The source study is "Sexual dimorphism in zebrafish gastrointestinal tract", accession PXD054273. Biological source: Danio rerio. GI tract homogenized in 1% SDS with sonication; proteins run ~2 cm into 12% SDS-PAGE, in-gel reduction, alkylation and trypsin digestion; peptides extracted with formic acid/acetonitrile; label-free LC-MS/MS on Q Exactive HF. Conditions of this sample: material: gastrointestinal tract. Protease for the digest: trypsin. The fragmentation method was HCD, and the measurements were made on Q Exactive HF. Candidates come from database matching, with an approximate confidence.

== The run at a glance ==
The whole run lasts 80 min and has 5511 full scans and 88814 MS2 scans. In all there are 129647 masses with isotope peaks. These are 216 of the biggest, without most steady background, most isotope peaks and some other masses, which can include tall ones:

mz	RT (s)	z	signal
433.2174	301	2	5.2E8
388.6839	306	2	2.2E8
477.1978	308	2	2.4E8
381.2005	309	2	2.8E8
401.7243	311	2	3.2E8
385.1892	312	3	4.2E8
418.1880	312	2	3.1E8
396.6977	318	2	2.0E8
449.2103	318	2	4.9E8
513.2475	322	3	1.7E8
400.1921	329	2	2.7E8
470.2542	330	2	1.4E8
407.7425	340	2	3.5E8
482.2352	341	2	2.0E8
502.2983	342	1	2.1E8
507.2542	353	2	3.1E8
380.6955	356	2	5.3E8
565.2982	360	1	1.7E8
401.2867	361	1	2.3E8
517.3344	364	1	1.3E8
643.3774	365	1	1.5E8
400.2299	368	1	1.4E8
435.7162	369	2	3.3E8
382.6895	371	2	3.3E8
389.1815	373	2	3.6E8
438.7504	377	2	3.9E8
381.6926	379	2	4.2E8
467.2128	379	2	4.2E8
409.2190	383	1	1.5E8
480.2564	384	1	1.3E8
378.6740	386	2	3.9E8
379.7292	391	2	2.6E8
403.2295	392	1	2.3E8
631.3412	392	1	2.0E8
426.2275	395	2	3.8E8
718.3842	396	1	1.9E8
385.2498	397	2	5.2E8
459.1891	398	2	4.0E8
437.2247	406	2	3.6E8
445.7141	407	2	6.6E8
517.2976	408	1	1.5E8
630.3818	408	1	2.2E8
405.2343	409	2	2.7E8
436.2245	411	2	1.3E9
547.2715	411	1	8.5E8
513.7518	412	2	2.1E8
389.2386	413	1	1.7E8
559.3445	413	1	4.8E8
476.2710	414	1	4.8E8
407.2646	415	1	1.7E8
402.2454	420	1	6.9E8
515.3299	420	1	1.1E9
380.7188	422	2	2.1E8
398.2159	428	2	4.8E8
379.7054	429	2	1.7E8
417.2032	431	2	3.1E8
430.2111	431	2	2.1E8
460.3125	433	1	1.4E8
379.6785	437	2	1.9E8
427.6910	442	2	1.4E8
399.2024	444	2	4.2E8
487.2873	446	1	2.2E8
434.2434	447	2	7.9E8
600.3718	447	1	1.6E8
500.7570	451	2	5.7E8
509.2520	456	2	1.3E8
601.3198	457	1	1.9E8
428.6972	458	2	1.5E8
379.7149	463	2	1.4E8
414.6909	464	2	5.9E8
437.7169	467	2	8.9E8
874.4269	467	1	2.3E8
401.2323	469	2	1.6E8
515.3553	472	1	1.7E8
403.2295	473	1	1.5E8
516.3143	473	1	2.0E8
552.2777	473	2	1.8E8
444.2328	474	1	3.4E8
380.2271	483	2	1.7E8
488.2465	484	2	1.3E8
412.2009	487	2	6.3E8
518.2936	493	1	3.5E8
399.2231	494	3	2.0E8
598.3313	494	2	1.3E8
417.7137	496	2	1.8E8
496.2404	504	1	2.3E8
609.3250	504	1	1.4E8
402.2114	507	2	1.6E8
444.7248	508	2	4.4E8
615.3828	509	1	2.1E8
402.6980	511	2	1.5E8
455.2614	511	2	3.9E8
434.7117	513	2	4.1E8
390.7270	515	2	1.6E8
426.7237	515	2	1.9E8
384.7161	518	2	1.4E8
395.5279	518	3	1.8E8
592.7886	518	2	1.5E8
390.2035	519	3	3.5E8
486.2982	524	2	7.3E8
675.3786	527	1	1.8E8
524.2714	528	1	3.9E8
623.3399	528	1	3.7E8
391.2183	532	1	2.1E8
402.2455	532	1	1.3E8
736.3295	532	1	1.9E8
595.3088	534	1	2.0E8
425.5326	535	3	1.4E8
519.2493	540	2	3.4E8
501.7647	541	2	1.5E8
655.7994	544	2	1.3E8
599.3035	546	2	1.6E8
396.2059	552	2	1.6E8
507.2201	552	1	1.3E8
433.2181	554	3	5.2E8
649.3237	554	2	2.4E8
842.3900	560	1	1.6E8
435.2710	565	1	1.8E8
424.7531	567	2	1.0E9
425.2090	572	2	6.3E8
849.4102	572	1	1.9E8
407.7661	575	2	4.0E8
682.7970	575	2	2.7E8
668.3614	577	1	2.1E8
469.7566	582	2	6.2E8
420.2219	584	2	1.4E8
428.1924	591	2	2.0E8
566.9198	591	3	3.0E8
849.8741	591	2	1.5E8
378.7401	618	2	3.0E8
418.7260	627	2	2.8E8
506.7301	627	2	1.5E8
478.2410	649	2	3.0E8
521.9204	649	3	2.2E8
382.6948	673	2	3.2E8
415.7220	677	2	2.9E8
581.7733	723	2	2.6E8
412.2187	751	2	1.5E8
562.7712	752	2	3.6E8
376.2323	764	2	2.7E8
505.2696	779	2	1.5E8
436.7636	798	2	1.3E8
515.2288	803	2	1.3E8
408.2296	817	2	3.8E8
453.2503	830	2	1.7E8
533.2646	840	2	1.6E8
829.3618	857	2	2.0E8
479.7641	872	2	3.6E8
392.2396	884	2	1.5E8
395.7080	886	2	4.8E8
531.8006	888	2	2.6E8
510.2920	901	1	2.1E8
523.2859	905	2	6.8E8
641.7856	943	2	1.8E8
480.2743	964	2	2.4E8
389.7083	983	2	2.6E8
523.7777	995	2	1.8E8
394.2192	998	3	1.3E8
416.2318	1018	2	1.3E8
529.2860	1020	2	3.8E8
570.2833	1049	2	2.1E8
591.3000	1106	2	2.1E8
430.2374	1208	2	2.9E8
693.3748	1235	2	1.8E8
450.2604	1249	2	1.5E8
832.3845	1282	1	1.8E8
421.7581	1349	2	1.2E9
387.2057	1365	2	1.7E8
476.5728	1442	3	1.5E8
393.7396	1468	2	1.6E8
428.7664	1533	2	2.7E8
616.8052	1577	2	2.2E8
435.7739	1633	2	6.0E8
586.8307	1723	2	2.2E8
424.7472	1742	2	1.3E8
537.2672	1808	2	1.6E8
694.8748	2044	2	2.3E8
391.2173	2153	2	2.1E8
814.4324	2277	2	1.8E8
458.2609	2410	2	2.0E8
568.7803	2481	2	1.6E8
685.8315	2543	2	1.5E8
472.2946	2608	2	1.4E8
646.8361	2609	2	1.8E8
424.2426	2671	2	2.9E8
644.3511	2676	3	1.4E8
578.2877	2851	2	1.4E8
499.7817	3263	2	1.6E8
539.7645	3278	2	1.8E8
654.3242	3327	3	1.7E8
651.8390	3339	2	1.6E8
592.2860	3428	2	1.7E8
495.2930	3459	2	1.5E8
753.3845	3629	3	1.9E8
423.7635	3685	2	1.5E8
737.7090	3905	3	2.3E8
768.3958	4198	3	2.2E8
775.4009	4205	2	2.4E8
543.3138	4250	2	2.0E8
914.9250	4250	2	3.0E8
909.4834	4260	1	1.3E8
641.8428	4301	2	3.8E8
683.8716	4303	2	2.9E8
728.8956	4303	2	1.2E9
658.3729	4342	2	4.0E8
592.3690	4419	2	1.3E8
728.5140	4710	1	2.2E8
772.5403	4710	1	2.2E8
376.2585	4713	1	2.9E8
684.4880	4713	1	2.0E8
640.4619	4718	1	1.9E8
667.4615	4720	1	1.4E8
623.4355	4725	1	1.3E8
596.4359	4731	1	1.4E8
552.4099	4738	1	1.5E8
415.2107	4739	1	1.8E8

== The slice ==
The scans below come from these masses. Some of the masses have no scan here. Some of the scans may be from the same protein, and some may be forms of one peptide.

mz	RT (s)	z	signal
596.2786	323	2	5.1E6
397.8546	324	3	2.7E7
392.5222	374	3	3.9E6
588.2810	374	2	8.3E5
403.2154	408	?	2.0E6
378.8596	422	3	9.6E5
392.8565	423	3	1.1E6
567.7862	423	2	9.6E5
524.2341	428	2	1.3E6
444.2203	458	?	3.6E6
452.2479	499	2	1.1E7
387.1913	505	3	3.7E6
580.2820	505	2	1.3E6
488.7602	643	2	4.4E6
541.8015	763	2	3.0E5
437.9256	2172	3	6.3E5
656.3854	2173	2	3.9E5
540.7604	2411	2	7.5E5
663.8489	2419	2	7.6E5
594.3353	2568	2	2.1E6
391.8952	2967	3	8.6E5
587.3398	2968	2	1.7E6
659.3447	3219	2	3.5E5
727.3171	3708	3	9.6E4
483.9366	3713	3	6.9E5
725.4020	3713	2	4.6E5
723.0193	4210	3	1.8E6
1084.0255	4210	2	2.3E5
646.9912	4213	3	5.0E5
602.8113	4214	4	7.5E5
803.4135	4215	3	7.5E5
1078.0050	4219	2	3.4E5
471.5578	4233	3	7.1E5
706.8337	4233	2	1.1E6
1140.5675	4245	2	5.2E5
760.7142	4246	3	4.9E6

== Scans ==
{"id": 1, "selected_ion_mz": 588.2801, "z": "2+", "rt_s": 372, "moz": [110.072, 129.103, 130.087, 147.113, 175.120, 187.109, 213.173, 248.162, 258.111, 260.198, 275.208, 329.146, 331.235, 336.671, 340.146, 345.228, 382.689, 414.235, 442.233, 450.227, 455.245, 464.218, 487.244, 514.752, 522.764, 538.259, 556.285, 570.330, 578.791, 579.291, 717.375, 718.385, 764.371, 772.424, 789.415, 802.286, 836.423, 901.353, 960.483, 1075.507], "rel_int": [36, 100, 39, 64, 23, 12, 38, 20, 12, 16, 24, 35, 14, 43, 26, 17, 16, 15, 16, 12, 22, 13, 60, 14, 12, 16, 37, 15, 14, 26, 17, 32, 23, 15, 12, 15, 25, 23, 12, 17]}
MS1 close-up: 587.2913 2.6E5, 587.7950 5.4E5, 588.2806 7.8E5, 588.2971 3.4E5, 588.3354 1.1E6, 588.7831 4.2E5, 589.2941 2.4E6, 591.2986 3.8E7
Interpreted peaks:
- y1, 147.11
- y2, 275.21
- y7, 836.42
- y8²⁺, 487.24
- y9²⁺, 522.76
- b3, 340.15
- b7, 802.29
- b8, 901.35
- y1-H2O, 129.10
- y1-NH3, 130.09
- y7-CH4SO, 772.42
- y8-CH4SO²⁺, 455.25
- prec-CH4SO²⁺, 556.29
- immonium H, 110.07
Best match: MAHAM(ox)DEVKK (very strong, 99%)

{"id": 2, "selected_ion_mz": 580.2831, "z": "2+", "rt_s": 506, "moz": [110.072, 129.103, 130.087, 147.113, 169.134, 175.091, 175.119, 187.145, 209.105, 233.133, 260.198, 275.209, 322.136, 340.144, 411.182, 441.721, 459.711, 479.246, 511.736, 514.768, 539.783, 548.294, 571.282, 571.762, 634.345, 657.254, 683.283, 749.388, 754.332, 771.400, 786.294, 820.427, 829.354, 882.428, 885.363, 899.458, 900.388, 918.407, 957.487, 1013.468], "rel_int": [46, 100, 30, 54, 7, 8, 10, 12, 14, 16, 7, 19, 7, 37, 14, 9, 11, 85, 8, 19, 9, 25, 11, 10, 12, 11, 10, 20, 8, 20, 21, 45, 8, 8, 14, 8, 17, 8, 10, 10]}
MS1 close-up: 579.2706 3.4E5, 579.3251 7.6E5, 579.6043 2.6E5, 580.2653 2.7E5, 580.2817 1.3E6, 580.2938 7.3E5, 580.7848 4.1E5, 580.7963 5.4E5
Against scan 1, the neutral mass is about 15.99 Da lighter. Shared peaks include that scan's b3, y1 and y2. Moved by the same mass, divided by the ion's charge: scan 1's b7 to 786.29, b8 to 885.36, y7 to 820.43, y8²⁺ to 479.25, y9²⁺ to 514.77.
Interpreted peaks:
- y1, 147.11
- y2, 275.21
- y6, 749.39
- y7, 820.43
- y8, 957.49
- y8²⁺, 479.25
- y9²⁺, 514.77
- b3, 340.14
- b4, 411.18
- b6, 657.25
- b7, 786.29
- b8, 885.36
- b9, 1013.47
- y1-H2O, 129.10
- y1-NH3, 130.09
- b3-H2O, 322.14
- a2, 175.09
- prec-H2O²⁺, 571.28
- internal AH, 209.11
- immonium H, 110.07
Best match: MAHAMDEVKK (very strong, 99%)
Apparently also in the isolation window: M(ox)LQHSSEALK (2+, m/z 580.30): y2 260.20, y6 634.35, y7 771.40, b7 829.35, y8 899.46, b8 900.39

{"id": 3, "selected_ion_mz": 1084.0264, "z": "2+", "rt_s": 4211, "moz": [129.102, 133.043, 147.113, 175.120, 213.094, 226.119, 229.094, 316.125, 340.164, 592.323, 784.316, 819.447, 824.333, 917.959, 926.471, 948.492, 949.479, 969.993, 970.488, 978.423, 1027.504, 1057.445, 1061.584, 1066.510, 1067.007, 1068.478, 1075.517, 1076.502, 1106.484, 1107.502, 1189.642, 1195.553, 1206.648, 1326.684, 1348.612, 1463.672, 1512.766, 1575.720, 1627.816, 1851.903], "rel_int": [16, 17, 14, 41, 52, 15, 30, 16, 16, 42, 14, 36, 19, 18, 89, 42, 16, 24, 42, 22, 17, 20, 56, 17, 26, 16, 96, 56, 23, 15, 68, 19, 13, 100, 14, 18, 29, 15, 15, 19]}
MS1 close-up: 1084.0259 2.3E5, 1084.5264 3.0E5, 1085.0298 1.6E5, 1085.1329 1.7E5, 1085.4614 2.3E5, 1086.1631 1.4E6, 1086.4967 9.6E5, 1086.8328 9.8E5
Interpreted peaks:
- y1, 175.12
- y5, 592.32
- y7, 819.45
- y8, 948.49
- y9, 1061.58
- y10, 1189.64
- y11, 1326.68
- y12, 1512.77
- y15, 1851.90
- y15²⁺, 926.47
- y16²⁺, 969.99
- b2, 229.09
- b3, 316.13
- b8, 978.42
- b9, 1106.48
- b11, 1348.61
- b13, 1575.72
- y15-NH3²⁺, 917.96
- b7-NH3, 824.33
- prec-NH3²⁺, 1075.52
- internal PQ, 226.12
- internal PQN, 340.16
- y16²⁺ iso1, 970.49
Best match: NNSPQNWHQLENIGNFVR (very strong, 99%)

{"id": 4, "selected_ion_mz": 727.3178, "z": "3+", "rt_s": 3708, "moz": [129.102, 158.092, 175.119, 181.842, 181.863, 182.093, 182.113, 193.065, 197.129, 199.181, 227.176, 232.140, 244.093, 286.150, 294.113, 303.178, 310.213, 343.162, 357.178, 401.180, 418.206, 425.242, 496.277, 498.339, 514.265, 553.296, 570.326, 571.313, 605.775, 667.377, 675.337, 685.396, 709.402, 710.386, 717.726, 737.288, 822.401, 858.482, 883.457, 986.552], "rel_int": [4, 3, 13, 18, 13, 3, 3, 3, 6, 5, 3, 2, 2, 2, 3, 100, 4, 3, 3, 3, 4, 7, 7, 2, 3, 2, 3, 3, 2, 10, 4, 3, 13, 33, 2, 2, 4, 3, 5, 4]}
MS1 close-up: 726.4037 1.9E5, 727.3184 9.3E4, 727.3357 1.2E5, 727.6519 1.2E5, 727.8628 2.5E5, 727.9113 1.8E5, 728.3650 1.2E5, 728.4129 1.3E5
Interpreted peaks: -
Best match: no peptide assigned

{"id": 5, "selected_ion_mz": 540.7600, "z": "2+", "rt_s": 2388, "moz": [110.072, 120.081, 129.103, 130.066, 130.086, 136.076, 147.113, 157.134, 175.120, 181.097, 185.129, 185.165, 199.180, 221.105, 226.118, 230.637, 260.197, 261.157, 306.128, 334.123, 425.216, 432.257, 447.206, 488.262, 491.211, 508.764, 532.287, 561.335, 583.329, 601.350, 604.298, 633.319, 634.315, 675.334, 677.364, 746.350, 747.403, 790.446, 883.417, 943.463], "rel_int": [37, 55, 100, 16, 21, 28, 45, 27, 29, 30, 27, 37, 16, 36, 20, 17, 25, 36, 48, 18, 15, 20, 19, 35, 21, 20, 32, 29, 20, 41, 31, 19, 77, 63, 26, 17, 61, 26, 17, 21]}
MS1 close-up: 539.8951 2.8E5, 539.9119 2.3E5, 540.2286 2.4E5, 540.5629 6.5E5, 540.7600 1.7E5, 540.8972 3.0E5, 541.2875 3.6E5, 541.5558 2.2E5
Interpreted peaks:
- y1, 175.12
- y4, 432.26
- y6, 634.32
- y7, 747.40
- b2, 334.12
- b3, 447.21
- a2, 306.13
- prec-CH4SO²⁺, 508.76
Best match: M(ox)WISDVTGR (very strong, 99%)

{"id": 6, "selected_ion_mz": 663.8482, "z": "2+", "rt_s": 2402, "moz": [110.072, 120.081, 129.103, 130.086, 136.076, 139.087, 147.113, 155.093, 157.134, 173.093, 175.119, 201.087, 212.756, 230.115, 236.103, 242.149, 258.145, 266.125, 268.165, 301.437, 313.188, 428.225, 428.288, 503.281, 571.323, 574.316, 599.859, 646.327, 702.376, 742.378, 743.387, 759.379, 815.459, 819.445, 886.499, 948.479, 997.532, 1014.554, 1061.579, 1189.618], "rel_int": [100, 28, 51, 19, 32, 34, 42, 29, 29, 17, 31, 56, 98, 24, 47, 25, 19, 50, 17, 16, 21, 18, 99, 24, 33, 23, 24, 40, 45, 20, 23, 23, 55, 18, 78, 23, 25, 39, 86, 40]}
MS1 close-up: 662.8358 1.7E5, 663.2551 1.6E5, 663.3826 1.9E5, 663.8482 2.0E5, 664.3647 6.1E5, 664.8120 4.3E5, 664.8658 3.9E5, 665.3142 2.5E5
Relative to scan 3, the neutral mass is about 840.36 Da lighter. Shared peaks include that scan's y1, y7, y8, y9 and y10. Moved by the same mass: that scan's b9 to 266.13 (b2 here).
Interpreted peaks:
- y1, 175.12
- y7, 819.45
- y8, 948.48
- y9, 1061.58
- y10, 1189.62
- b2, 266.13
- immonium H, 110.07
- immonium F, 120.08
Best match: HQLENIGNFVR (very strong, 99%)

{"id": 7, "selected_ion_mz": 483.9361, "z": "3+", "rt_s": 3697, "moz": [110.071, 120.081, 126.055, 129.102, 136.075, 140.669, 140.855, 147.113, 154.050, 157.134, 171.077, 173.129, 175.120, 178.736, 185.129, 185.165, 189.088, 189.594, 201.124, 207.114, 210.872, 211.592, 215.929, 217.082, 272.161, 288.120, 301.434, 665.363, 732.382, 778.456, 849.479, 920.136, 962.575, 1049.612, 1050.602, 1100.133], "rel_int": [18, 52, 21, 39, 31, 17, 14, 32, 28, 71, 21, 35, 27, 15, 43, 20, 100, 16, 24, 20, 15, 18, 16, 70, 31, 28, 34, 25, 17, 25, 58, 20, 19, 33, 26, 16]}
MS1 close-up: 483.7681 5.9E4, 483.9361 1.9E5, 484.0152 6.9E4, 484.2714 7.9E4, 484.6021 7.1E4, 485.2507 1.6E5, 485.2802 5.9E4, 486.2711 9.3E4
Interpreted peaks:
- y1, 147.11
- y5, 665.36
- y6, 778.46
- y7, 849.48
- y8, 962.58
- y9, 1049.61
- b2, 217.08
- b3, 288.12
- y1-H2O, 129.10
- a2, 189.09
- internal AI-CO, 157.13
- internal IS-CO, 173.13
- internal AI, 185.13
- internal IS, 201.12
- internal AIS, 272.16
- immonium F, 120.08
Best match: SEAISIALNEFKK (very strong, 99%)

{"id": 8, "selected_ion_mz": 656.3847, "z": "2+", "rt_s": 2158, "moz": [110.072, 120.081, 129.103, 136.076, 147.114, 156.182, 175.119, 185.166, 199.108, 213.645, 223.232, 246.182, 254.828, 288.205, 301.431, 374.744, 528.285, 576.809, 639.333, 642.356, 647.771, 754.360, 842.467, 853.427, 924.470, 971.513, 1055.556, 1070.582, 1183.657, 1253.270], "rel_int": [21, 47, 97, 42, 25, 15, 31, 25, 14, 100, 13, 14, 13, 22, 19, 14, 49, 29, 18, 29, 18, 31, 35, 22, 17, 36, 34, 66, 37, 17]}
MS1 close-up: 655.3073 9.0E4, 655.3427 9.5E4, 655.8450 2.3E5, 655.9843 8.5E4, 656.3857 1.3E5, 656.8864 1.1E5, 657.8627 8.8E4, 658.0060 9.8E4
Interpreted peaks:
- y1, 175.12
- y2, 288.21
- y5, 642.36
- y7, 842.47
- y8, 971.51
- y9, 1070.58
- y10, 1183.66
- y4-NH3, 528.29
Best match: KLVESLPQEIR (very strong, 99%)

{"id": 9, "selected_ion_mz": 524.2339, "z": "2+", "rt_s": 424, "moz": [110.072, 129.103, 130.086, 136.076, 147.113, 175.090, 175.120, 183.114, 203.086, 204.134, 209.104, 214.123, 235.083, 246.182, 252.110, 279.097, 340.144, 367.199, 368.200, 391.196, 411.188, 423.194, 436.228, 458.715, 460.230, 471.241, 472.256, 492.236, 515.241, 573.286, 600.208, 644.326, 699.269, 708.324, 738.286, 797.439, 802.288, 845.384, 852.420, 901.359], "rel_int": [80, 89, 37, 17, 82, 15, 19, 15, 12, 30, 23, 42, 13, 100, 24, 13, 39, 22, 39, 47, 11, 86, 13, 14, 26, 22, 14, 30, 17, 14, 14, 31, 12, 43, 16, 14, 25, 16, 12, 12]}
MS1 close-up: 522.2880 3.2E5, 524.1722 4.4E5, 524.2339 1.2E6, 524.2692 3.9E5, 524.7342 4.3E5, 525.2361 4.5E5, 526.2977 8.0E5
Compared with scan 1, this peptide measures about 128.09 Da lighter. Recurring here: that scan's b3, b7, b8 and y1. Moved by the same mass, divided by the ion's charge: that scan's y7 to 708.32 (y6 here), y8²⁺ to 423.19 (y7²⁺ here), y9²⁺ to 458.72 (y8²⁺ here).
Interpreted peaks:
- y1, 147.11
- y2, 246.18
- y6, 708.32
- y7, 845.38
- y7²⁺, 423.19
- y8²⁺, 458.72
- b2, 203.09
- b3, 340.14
- b7, 802.29
- b8, 901.36
- y1-H2O, 129.10
- y1-NH3, 130.09
- y5-CH4SO, 573.29
- y6-CH4SO, 644.33
- y7-CH4SO²⁺, 391.20
- y8-CH4SO, 852.42
- b7-CH4SO, 738.29
- a2, 175.09
- prec-CH4SO²⁺, 492.24
- internal AH, 209.10
- immonium H, 110.07
Best match: MAHAM(ox)DEVK (very strong, 99%)

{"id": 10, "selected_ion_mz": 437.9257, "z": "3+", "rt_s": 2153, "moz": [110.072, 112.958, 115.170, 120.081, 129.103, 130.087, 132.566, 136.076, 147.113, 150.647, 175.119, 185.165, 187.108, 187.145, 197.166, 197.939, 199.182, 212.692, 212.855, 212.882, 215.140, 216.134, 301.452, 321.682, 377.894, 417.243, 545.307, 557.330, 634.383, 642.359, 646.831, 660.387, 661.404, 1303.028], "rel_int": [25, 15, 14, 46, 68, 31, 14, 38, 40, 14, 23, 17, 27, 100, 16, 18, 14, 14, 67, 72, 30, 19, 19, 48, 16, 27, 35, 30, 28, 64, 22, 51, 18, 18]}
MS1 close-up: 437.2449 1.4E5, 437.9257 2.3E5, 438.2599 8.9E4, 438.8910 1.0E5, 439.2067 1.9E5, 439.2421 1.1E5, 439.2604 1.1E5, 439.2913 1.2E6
Interpreted peaks:
- y1, 175.12
- y3, 417.24
- y4, 545.31
- y5, 642.36
- y5²⁺, 321.68
- b5, 557.33
Best match: KLVESLPQEIR (very strong, 99%)

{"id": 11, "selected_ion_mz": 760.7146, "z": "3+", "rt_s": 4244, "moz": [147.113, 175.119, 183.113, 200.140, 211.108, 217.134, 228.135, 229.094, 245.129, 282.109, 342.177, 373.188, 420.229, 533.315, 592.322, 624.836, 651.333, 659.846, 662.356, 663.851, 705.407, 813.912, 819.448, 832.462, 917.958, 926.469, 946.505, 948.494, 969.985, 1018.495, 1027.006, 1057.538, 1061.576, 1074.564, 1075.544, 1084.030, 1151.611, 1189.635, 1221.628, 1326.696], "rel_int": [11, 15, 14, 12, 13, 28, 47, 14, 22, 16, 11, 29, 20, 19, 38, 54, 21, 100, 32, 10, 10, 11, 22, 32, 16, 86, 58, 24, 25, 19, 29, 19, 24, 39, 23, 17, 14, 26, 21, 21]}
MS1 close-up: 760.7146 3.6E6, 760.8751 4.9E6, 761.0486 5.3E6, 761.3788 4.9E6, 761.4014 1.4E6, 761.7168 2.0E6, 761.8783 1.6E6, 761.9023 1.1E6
Relative to scan 3, this peptide measures about 113.08 Da heavier. Shared peaks include that scan's y5, y7, y8, y9, y10, y11, y15²⁺ and y16²⁺. Shifted by that mass: scan 3's b2 to 342.18 (b3 here).
Interpreted peaks:
- y1, 175.12
- y5, 592.32
- y6, 705.41
- y7, 819.45
- y8, 948.49
- y9, 1061.58
- y10, 1189.64
- y11, 1326.70
- y11²⁺, 663.85
- y13²⁺, 813.91
- y15²⁺, 926.47
- y16²⁺, 969.99
- y17²⁺, 1027.01
- y18²⁺, 1084.03
- b2, 228.14
- b3, 342.18
- y15-NH3²⁺, 917.96
- y17-NH3²⁺, 1018.50
- b2-NH3, 211.11
- a2, 200.14
- internal NN, 229.09
Best match: INNSPQNWHQLENIGNFVR (very strong, 99%)

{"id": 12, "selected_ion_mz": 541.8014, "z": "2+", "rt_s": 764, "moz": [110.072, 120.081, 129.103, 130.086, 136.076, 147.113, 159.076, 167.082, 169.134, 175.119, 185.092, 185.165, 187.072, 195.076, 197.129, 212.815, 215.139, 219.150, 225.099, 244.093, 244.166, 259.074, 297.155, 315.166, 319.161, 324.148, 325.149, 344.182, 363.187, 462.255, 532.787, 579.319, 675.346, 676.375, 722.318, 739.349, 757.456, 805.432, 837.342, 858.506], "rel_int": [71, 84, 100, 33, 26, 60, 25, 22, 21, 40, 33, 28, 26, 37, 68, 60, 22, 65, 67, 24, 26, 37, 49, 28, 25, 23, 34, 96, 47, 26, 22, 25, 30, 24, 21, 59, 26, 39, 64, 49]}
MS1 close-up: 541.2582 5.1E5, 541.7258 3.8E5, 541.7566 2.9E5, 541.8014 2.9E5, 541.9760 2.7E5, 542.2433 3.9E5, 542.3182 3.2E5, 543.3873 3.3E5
Interpreted peaks:
- y1, 175.12
- y6, 757.46
- y7, 858.51
- b2, 225.10
- prec-H2O²⁺, 532.79
- immonium H, 110.07
Best match: SHTLLVEQR (strong, 90%)

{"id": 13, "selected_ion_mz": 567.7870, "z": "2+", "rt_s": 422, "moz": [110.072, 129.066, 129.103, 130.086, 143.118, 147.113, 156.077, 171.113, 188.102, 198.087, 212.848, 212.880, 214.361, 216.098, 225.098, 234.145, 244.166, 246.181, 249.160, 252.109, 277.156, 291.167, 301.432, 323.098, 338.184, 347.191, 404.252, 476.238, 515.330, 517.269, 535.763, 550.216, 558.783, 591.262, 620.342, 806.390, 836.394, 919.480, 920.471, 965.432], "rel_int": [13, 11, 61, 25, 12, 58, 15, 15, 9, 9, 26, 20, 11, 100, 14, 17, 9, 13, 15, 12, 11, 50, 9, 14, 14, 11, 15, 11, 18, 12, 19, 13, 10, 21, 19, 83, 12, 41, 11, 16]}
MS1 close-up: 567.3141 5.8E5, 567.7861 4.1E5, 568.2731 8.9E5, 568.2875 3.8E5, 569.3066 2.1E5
Interpreted peaks:
- y1, 147.11
- y3, 347.19
- y4, 476.24
- y5, 591.26
- y7, 806.39
- y8, 919.48
- y9²⁺, 517.27
- b2, 216.10
- y1-H2O, 129.10
- y1-NH3, 130.09
- b2-H2O, 198.09
- a2, 188.10
- prec-H2O²⁺, 558.78
Best match: TNISKDEAEK (very strong, 99%)

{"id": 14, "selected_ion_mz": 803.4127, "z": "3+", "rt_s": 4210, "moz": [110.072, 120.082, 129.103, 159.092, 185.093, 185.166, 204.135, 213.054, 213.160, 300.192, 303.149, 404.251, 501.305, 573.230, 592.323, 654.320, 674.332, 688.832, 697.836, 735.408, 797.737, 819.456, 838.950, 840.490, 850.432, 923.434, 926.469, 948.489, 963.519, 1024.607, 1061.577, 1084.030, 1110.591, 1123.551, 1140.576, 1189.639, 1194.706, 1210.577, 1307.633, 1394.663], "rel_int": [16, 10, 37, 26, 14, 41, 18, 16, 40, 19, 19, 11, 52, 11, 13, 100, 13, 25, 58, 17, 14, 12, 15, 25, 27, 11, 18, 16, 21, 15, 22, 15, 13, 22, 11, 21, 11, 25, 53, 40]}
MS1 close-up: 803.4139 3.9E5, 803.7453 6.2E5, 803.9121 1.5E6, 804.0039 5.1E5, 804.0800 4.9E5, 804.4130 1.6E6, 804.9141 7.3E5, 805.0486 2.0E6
Against scan 11, this peptide measures about 128.09 Da heavier. Shared peaks include that scan's y5, y7, y8, y9, y10, y15²⁺ and y18²⁺.
Interpreted peaks:
- y5, 592.32
- y7, 819.46
- y8, 948.49
- y9, 1061.58
- y10, 1189.64
- y15²⁺, 926.47
- y18²⁺, 1084.03
- y19²⁺, 1140.58
- b11²⁺, 674.33
- prec-NH3³⁺, 797.74
- immonium H, 110.07
- immonium F, 120.08
- immonium W, 159.09
Best match: KINNSPQNWHQLENIGNFVR (strong, 90%)

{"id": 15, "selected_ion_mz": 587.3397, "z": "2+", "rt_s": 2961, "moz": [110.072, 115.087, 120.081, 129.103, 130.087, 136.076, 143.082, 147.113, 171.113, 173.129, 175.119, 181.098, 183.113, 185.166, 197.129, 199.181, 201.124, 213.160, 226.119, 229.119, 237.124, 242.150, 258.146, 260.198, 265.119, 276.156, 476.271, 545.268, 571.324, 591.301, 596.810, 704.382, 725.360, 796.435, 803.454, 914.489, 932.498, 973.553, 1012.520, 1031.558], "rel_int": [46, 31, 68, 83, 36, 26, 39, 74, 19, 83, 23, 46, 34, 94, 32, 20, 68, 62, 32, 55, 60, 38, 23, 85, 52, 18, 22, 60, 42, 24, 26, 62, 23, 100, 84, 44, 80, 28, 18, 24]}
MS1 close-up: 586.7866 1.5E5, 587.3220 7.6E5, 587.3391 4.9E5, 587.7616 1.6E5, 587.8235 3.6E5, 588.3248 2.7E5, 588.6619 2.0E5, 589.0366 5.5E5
Interpreted peaks:
- y1, 147.11
- y2, 260.20
- y8, 973.55
- b2, 201.12
- b8, 914.49
- y1-H2O, 129.10
- y1-NH3, 130.09
- b2-H2O, 183.11
- a2, 173.13
Best match: SLDKEILDLK (strong, 90%)
Apparently also in the isolation window: AAVEVLDSIEK (2+, m/z 587.32): b2 143.08, b3 242.15, y2 276.16, y4 476.27, y5 591.30, y6 704.38, y7 803.45, y8 932.50, y9 1031.56

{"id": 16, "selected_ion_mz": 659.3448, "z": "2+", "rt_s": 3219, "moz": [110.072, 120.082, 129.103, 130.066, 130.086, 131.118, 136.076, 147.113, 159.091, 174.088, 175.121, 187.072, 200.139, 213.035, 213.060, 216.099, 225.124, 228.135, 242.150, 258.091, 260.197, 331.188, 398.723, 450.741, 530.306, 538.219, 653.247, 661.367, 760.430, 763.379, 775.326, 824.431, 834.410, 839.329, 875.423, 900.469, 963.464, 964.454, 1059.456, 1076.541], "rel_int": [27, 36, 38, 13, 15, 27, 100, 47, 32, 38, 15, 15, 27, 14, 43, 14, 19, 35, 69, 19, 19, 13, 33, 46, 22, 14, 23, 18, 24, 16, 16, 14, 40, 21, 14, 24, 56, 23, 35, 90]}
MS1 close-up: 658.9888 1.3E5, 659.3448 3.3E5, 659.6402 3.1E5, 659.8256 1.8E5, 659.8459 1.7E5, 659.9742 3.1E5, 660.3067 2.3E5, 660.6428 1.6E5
Interpreted peaks:
- y1, 175.12
- y6, 763.38
- y7, 834.41
- y8, 963.46
- y9, 1076.54
- b2, 242.15
- b2-NH3, 225.12
Best match: LQIEAMDLQTR (very strong, 99%)

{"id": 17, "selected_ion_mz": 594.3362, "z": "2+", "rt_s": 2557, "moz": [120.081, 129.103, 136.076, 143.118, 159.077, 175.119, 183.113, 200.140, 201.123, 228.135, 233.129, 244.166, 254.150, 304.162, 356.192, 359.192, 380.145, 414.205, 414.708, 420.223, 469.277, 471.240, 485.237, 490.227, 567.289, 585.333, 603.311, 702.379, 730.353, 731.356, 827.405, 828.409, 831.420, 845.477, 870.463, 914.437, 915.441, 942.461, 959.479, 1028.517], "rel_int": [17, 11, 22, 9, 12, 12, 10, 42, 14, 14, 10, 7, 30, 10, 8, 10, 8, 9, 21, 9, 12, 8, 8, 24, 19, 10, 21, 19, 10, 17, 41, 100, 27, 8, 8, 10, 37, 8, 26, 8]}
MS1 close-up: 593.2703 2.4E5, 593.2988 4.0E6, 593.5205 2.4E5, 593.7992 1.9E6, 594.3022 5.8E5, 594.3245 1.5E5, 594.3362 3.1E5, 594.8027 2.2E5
Interpreted peaks:
- y8, 845.48
- y1-H2O, 129.10
- y2-H2O, 200.14
- y2-NH3, 201.12
- prec-H2O²⁺, 585.33
Best match: QTLTQLDGLAK (weak, 60%)
Apparently also in the isolation window: NLQEVLGEER (2+, m/z 593.81): y1 175.12, b2 228.14, y2 304.16, b3 356.19, b4 485.24, y4 490.23, y5 603.31, y6 702.38, y7 831.42, y8 959.48

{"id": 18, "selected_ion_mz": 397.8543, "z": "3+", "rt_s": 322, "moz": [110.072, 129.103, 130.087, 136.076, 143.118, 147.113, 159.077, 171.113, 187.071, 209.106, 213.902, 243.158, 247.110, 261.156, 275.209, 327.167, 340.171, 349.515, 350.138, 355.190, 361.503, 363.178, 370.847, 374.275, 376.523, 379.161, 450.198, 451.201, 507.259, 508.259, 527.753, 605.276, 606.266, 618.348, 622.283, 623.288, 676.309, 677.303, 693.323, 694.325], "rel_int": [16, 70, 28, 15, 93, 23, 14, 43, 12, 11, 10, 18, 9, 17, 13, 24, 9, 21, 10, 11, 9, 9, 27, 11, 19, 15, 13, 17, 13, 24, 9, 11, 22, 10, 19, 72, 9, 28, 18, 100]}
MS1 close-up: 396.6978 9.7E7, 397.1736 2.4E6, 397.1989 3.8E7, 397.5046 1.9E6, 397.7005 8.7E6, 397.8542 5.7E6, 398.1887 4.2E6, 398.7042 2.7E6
Interpreted peaks:
- y1, 147.11
- y2, 275.21
- y3, 374.28
- y5, 618.35
- y1-H2O, 129.10
- y1-NH3, 130.09
- y4-H2O²⁺, 243.16
- b4-CH4SO, 363.18
- prec-CH4SO³⁺, 376.52
- immonium H, 110.07
Best match: M(ox)AHAM(ox)DEVKK (strong, 90%)

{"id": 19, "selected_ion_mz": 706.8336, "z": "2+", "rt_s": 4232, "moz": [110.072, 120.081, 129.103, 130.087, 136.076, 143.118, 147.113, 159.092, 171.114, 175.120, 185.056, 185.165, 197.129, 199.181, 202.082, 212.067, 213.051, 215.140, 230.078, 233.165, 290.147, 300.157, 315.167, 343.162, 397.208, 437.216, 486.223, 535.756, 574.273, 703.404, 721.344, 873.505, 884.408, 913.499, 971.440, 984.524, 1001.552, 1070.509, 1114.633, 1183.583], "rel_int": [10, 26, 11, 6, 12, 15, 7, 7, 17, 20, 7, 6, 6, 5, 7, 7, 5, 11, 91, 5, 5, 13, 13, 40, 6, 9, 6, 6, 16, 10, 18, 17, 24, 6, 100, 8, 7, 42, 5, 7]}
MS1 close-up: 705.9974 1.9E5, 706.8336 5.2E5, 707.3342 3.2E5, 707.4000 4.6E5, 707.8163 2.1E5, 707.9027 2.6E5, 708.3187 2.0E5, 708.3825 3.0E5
Interpreted peaks:
- y1, 175.12
- y2, 290.15
- y3, 437.22
- y4, 574.27
- y5, 721.34
- y6, 884.41
- y7, 971.44
- y7²⁺, 486.22
- y8, 1070.51
- y8²⁺, 535.76
- y9, 1183.58
- b2, 230.08
- b3, 343.16
- b2-H2O, 212.07
- b2-NH3, 213.05
- a2, 202.08
- a3, 315.17
- immonium H, 110.07
- immonium F, 120.08
- immonium Y, 136.08
Best match: DNLVSYFHFDR (very strong, 99%)

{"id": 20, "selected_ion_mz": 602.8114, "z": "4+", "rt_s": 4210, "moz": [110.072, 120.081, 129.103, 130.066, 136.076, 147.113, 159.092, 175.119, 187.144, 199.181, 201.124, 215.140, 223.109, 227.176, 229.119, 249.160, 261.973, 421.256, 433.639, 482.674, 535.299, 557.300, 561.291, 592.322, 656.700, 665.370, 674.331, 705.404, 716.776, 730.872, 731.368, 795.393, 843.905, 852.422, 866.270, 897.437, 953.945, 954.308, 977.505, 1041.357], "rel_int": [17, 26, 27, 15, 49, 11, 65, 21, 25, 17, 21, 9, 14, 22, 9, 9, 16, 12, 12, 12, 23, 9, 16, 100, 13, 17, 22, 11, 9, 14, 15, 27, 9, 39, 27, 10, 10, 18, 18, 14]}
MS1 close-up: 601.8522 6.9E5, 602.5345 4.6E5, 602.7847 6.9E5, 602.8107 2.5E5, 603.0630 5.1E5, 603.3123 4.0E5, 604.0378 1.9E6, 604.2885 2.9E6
Against scan 11, the neutral mass is about 128.09 Da heavier. Recurring here: scan 11's y1, y5 and y6.
Interpreted peaks:
- y1, 175.12
- y3, 421.26
- y4, 535.30
- y5, 592.32
- y6, 705.40
- b5, 557.30
- b11²⁺, 674.33
- b12²⁺, 730.87
- b13²⁺, 795.39
- b14²⁺, 852.42
- b14-NH3²⁺, 843.91
- immonium H, 110.07
- immonium F, 120.08
- immonium W, 159.09
- b12²⁺ iso1, 731.37
Best match: KINNSPQNWHQLENIGNFVR (strong, 90%)

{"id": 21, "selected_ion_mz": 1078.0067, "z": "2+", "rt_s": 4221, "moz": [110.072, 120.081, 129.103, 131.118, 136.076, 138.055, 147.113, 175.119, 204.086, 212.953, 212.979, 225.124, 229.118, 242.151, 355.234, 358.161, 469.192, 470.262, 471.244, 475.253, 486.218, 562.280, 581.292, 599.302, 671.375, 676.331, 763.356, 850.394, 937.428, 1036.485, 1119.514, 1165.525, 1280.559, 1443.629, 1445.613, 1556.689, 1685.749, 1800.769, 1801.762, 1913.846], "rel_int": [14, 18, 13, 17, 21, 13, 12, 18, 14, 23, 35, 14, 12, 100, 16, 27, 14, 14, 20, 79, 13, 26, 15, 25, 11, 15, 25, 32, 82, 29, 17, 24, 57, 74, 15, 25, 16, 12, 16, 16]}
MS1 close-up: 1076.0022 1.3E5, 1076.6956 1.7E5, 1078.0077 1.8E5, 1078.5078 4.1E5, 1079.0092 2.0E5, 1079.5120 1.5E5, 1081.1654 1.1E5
Interpreted peaks:
- y1, 147.11
- y5, 475.25
- y6, 562.28
- y7, 676.33
- y8, 763.36
- y9, 850.39
- y10, 937.43
- y11, 1036.49
- y12, 1165.53
- y13, 1280.56
- y14, 1443.63
- y15, 1556.69
- y16, 1685.75
- y17, 1800.77
- y18, 1913.85
- b2, 242.15
- b3, 355.23
- b4, 470.26
- b5, 599.30
- b9, 1119.51
- y1-H2O, 129.10
- b2-NH3, 225.12
- b5-H2O, 581.29
- internal LD, 229.12
- internal LDE, 358.16
- internal LDEL, 471.24
- internal QLDE, 486.22
- immonium Y, 136.08
- y17 iso1, 1801.76
Best match: IQLDELYDEVSSSNSPGSSK (very strong, 99%)

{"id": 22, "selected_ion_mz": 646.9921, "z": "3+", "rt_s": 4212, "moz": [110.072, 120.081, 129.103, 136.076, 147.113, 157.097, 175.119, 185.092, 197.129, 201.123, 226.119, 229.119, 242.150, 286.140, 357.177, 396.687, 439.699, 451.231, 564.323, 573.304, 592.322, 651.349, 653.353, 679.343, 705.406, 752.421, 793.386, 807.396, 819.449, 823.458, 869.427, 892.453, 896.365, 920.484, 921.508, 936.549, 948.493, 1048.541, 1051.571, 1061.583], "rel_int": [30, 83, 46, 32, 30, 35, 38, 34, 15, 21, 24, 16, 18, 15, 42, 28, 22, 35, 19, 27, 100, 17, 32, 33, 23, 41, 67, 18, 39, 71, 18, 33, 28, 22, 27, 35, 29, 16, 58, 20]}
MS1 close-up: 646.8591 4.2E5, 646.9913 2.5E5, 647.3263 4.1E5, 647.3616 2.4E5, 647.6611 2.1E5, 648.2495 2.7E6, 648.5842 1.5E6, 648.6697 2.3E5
Relative to scan 3, this peptide measures about 228.08 Da lighter. The peaks in common include scan 3's y1, y5, y7, y8 and y9.
Interpreted peaks:
- y1, 175.12
- y5, 592.32
- y6, 705.41
- y7, 819.45
- y8, 948.49
- y9, 1061.58
- b2, 185.09
- b7²⁺, 439.70
- y14-NH3²⁺, 869.43
- a2, 157.10
- internal LEN, 357.18
- immonium H, 110.07
- immonium F, 120.08
Best match: SPQNWHQLENIGNFVR (strong, 90%)

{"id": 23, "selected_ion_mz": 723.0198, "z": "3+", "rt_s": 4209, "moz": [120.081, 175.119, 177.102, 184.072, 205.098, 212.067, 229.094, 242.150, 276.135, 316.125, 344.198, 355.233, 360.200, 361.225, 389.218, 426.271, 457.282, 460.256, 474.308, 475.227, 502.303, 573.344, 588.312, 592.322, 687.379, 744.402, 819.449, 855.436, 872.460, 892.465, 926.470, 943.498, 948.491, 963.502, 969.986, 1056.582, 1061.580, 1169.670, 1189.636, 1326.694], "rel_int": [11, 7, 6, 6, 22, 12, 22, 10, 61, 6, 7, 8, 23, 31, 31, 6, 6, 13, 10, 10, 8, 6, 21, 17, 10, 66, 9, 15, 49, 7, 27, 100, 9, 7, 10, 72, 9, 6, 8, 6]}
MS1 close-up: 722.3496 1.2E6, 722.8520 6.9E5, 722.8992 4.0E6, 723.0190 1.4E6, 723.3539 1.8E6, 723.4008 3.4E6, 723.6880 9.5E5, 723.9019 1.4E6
The same neutral mass as scan 3, in a different charge state and at about the same time. Shared peaks include that scan's y5, y7, y8, y9, y10, y11, y15²⁺ and y16²⁺.
Interpreted peaks:
- y1, 175.12
- y5, 592.32
- y7, 819.45
- y8, 948.49
- y9, 1061.58
- y10, 1189.64
- y11, 1326.69
- y15²⁺, 926.47
- y16²⁺, 969.99
- b2, 229.09
- b3, 316.13
- b2-NH3, 212.07
- immonium F, 120.08
Best match: NNSPQNWHQLENIGNFVR (very strong, 99%)

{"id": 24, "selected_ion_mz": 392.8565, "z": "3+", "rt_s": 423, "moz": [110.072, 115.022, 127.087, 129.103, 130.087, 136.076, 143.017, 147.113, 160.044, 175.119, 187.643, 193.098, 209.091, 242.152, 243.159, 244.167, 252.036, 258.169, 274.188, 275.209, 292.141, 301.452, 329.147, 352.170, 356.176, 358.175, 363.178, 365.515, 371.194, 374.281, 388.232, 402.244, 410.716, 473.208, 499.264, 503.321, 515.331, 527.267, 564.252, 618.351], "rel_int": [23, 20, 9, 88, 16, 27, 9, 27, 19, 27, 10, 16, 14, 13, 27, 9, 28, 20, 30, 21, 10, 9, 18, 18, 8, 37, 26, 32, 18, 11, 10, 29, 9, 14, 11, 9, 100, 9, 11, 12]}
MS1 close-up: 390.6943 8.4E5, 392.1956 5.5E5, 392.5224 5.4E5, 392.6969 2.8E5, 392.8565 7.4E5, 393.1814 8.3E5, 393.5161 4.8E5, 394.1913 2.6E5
Interpreted peaks:
- y1, 147.11
- y2, 275.21
- y3, 374.28
- y3²⁺, 187.64
- y4, 503.32
- y5, 618.35
- y7²⁺, 410.72
- y1-H2O, 129.10
- y1-NH3, 130.09
- y4-H2O²⁺, 243.16
- b3-CH4SO, 292.14
- b4-CH4SO, 363.18
- prec-CH4SO³⁺, 371.19
- immonium H, 110.07
Best match: M(ox)AHAMDEVKK at M+1 (weak, 55%) or MAHAM(ox)DEVKK at M+1 (weak, 40%)
Too few site-determining ions to place the modification firmly.

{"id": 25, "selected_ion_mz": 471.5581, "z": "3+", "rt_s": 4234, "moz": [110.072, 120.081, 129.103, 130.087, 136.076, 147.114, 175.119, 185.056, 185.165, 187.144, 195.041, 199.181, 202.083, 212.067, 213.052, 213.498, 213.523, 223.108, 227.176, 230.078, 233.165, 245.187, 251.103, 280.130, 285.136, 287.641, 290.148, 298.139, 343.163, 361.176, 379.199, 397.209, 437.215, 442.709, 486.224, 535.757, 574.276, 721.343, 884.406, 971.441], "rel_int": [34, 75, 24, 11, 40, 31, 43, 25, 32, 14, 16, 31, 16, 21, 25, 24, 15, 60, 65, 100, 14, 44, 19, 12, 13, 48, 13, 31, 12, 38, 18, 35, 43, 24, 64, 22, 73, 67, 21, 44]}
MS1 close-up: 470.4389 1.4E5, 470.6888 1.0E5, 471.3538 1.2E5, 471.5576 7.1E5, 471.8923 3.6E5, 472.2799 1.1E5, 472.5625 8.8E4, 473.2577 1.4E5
Same neutral mass as scan 19, in a different charge state and at about the same time. The peaks in common include scan 19's y2, y3, y4, y5, y6, y7, y7²⁺ and y8²⁺.
Interpreted peaks:
- y1, 175.12
- y2, 290.15
- y3, 437.22
- y4, 574.28
- y4²⁺, 287.64
- y5, 721.34
- y5²⁺, 361.18
- y6, 884.41
- y6²⁺, 442.71
- y7, 971.44
- y7²⁺, 486.22
- y8²⁺, 535.76
- b2, 230.08
- b3, 343.16
- b2-H2O, 212.07
- b2-NH3, 213.05
- a2, 202.08
- internal SY-CO, 223.11
- internal SY, 251.10
- internal FH, 285.14
- immonium H, 110.07
- immonium F, 120.08
- immonium Y, 136.08
Best match: DNLVSYFHFDR (very strong, 99%)

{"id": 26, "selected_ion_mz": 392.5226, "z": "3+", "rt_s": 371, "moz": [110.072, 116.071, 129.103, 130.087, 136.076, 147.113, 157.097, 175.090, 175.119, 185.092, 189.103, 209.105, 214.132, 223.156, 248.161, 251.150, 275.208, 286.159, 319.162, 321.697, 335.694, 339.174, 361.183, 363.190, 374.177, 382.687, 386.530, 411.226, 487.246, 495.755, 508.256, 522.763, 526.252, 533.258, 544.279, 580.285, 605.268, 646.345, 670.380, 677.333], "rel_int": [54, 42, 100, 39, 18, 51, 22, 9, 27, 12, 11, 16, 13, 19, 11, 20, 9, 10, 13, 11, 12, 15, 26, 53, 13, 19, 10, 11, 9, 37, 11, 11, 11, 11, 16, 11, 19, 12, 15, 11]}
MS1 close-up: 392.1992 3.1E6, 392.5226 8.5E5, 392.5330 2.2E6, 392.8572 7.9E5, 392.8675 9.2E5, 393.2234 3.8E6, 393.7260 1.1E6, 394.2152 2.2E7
The same neutral mass as scan 1, at another charge and at about the same time. Recurring here: scan 1's y1, y2, y8²⁺ and y9²⁺.
Interpreted peaks:
- y1, 147.11
- y2, 275.21
- y8²⁺, 487.25
- y9²⁺, 522.76
- y1-H2O, 129.10
- y1-NH3, 130.09
- a2, 175.09
- immonium H, 110.07
Best match: MAHAM(ox)DEVKK (strong, 90%)

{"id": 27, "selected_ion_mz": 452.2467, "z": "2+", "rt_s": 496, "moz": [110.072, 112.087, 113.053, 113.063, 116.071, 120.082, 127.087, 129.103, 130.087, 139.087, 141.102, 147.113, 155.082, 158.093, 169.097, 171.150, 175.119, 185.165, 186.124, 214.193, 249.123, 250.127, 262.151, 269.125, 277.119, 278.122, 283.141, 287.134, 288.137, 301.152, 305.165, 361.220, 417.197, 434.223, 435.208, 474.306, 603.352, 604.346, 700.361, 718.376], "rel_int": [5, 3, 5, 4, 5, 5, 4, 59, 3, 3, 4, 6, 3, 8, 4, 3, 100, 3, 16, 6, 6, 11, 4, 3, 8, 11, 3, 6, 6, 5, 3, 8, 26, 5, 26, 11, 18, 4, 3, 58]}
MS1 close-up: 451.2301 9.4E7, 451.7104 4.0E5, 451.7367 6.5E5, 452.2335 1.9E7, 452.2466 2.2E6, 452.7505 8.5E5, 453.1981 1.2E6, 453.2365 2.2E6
Interpreted peaks:
- y1, 175.12
- y2, 262.15
- y3, 361.22
- y4, 474.31
- y5, 603.35
- y6, 718.38
- b2, 186.12
- b3, 301.15
- y1-NH3, 158.09
- y6-H2O, 700.36
- b2-NH3, 169.10
- b3-H2O, 283.14
- immonium R-NH3, 112.09
Best match: GKDELVSR (very strong, 99%)

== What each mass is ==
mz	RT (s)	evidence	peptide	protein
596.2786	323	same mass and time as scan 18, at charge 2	M(ox)AHAM(ox)DEVKK	khdrbs1a
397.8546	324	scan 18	M(ox)AHAM(ox)DEVKK	khdrbs1a
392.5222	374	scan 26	MAHAM(ox)DEVKK	khdrbs1a
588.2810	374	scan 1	MAHAM(ox)DEVKK	khdrbs1a
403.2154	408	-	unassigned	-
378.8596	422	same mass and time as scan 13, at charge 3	TNISKDEAEK	mrpl12
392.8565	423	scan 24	M(ox)AHAMDEVKK at M+1 (site uncertain)	khdrbs1a
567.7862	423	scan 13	TNISKDEAEK	mrpl12
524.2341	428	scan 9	MAHAM(ox)DEVK	khdrbs1a
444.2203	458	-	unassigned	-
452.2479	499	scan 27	GKDELVSR	si:ch211-14a17.10
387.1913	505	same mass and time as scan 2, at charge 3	MAHAMDEVKK	khdrbs1a
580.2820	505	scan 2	MAHAMDEVKK	khdrbs1a
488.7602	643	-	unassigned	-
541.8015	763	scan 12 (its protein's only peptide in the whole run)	SHTLLVEQR	nt5c3 (rests on one peptide)
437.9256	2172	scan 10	KLVESLPQEIR	mrpl12
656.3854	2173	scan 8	KLVESLPQEIR	mrpl12
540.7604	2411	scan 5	M(ox)WISDVTGR	cnn1b
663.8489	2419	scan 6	HQLENIGNFVR	cnn1b
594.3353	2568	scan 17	QTLTQLDGLAK (uncertain)	si:ch211-14a17.10, if the peptide is right
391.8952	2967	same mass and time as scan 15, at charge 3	SLDKEILDLK	si:ch211-14a17.10
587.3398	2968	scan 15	SLDKEILDLK	si:ch211-14a17.10
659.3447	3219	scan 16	LQIEAMDLQTR	si:ch211-14a17.10
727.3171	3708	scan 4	unassigned	-
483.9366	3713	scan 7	SEAISIALNEFKK	si:ch211-14a17.10
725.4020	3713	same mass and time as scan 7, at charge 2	SEAISIALNEFKK	si:ch211-14a17.10
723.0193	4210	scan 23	NNSPQNWHQLENIGNFVR	cnn1b
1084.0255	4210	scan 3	NNSPQNWHQLENIGNFVR	cnn1b
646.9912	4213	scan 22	SPQNWHQLENIGNFVR	cnn1b
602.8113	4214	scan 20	KINNSPQNWHQLENIGNFVR	cnn1b
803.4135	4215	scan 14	KINNSPQNWHQLENIGNFVR	cnn1b
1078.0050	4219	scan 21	IQLDELYDEVSSSNSPGSSK	si:ch211-14a17.10
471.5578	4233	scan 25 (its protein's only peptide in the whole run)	DNLVSYFHFDR	sult1st6 (rests on one peptide)
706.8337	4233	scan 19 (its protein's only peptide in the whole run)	DNLVSYFHFDR	sult1st6 (rests on one peptide)
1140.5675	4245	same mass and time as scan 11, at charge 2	INNSPQNWHQLENIGNFVR	cnn1b
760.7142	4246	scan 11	INNSPQNWHQLENIGNFVR	cnn1b

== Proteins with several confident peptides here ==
- Scans 1, 2, 9, 18, 24 and 26: 2 peptides of KH domain-containing, RNA-binding, signal transduction-associated protein 1 (khdrbs1a, Q6NW56). These scans cover residues 157-166 of its 370 residues.
- Scans 3, 5, 6, 11, 14, 20, 22 and 23: 6 peptides of Calponin (cnn1b, A0A0R4IGU0). These scans cover residues 35-43 and 73-92 of its 296 residues.
- Scans 7, 15, 16, 21 and 27: 5 peptides of Uncharacterized protein si:ch211-14a17.10 isoform X1 (si:ch211-14a17.10, A0AC58HQF3). These scans cover residues 86-105, 174-186, 211-221, 269-278 and 314-321 of its 1344 residues. Scan 17 may belong here too.
- Scans 8, 10 and 13: 2 peptides of Large ribosomal subunit protein bL12m (mrpl12, X1WHQ5). These scans cover residues 164-184 of its 199 residues.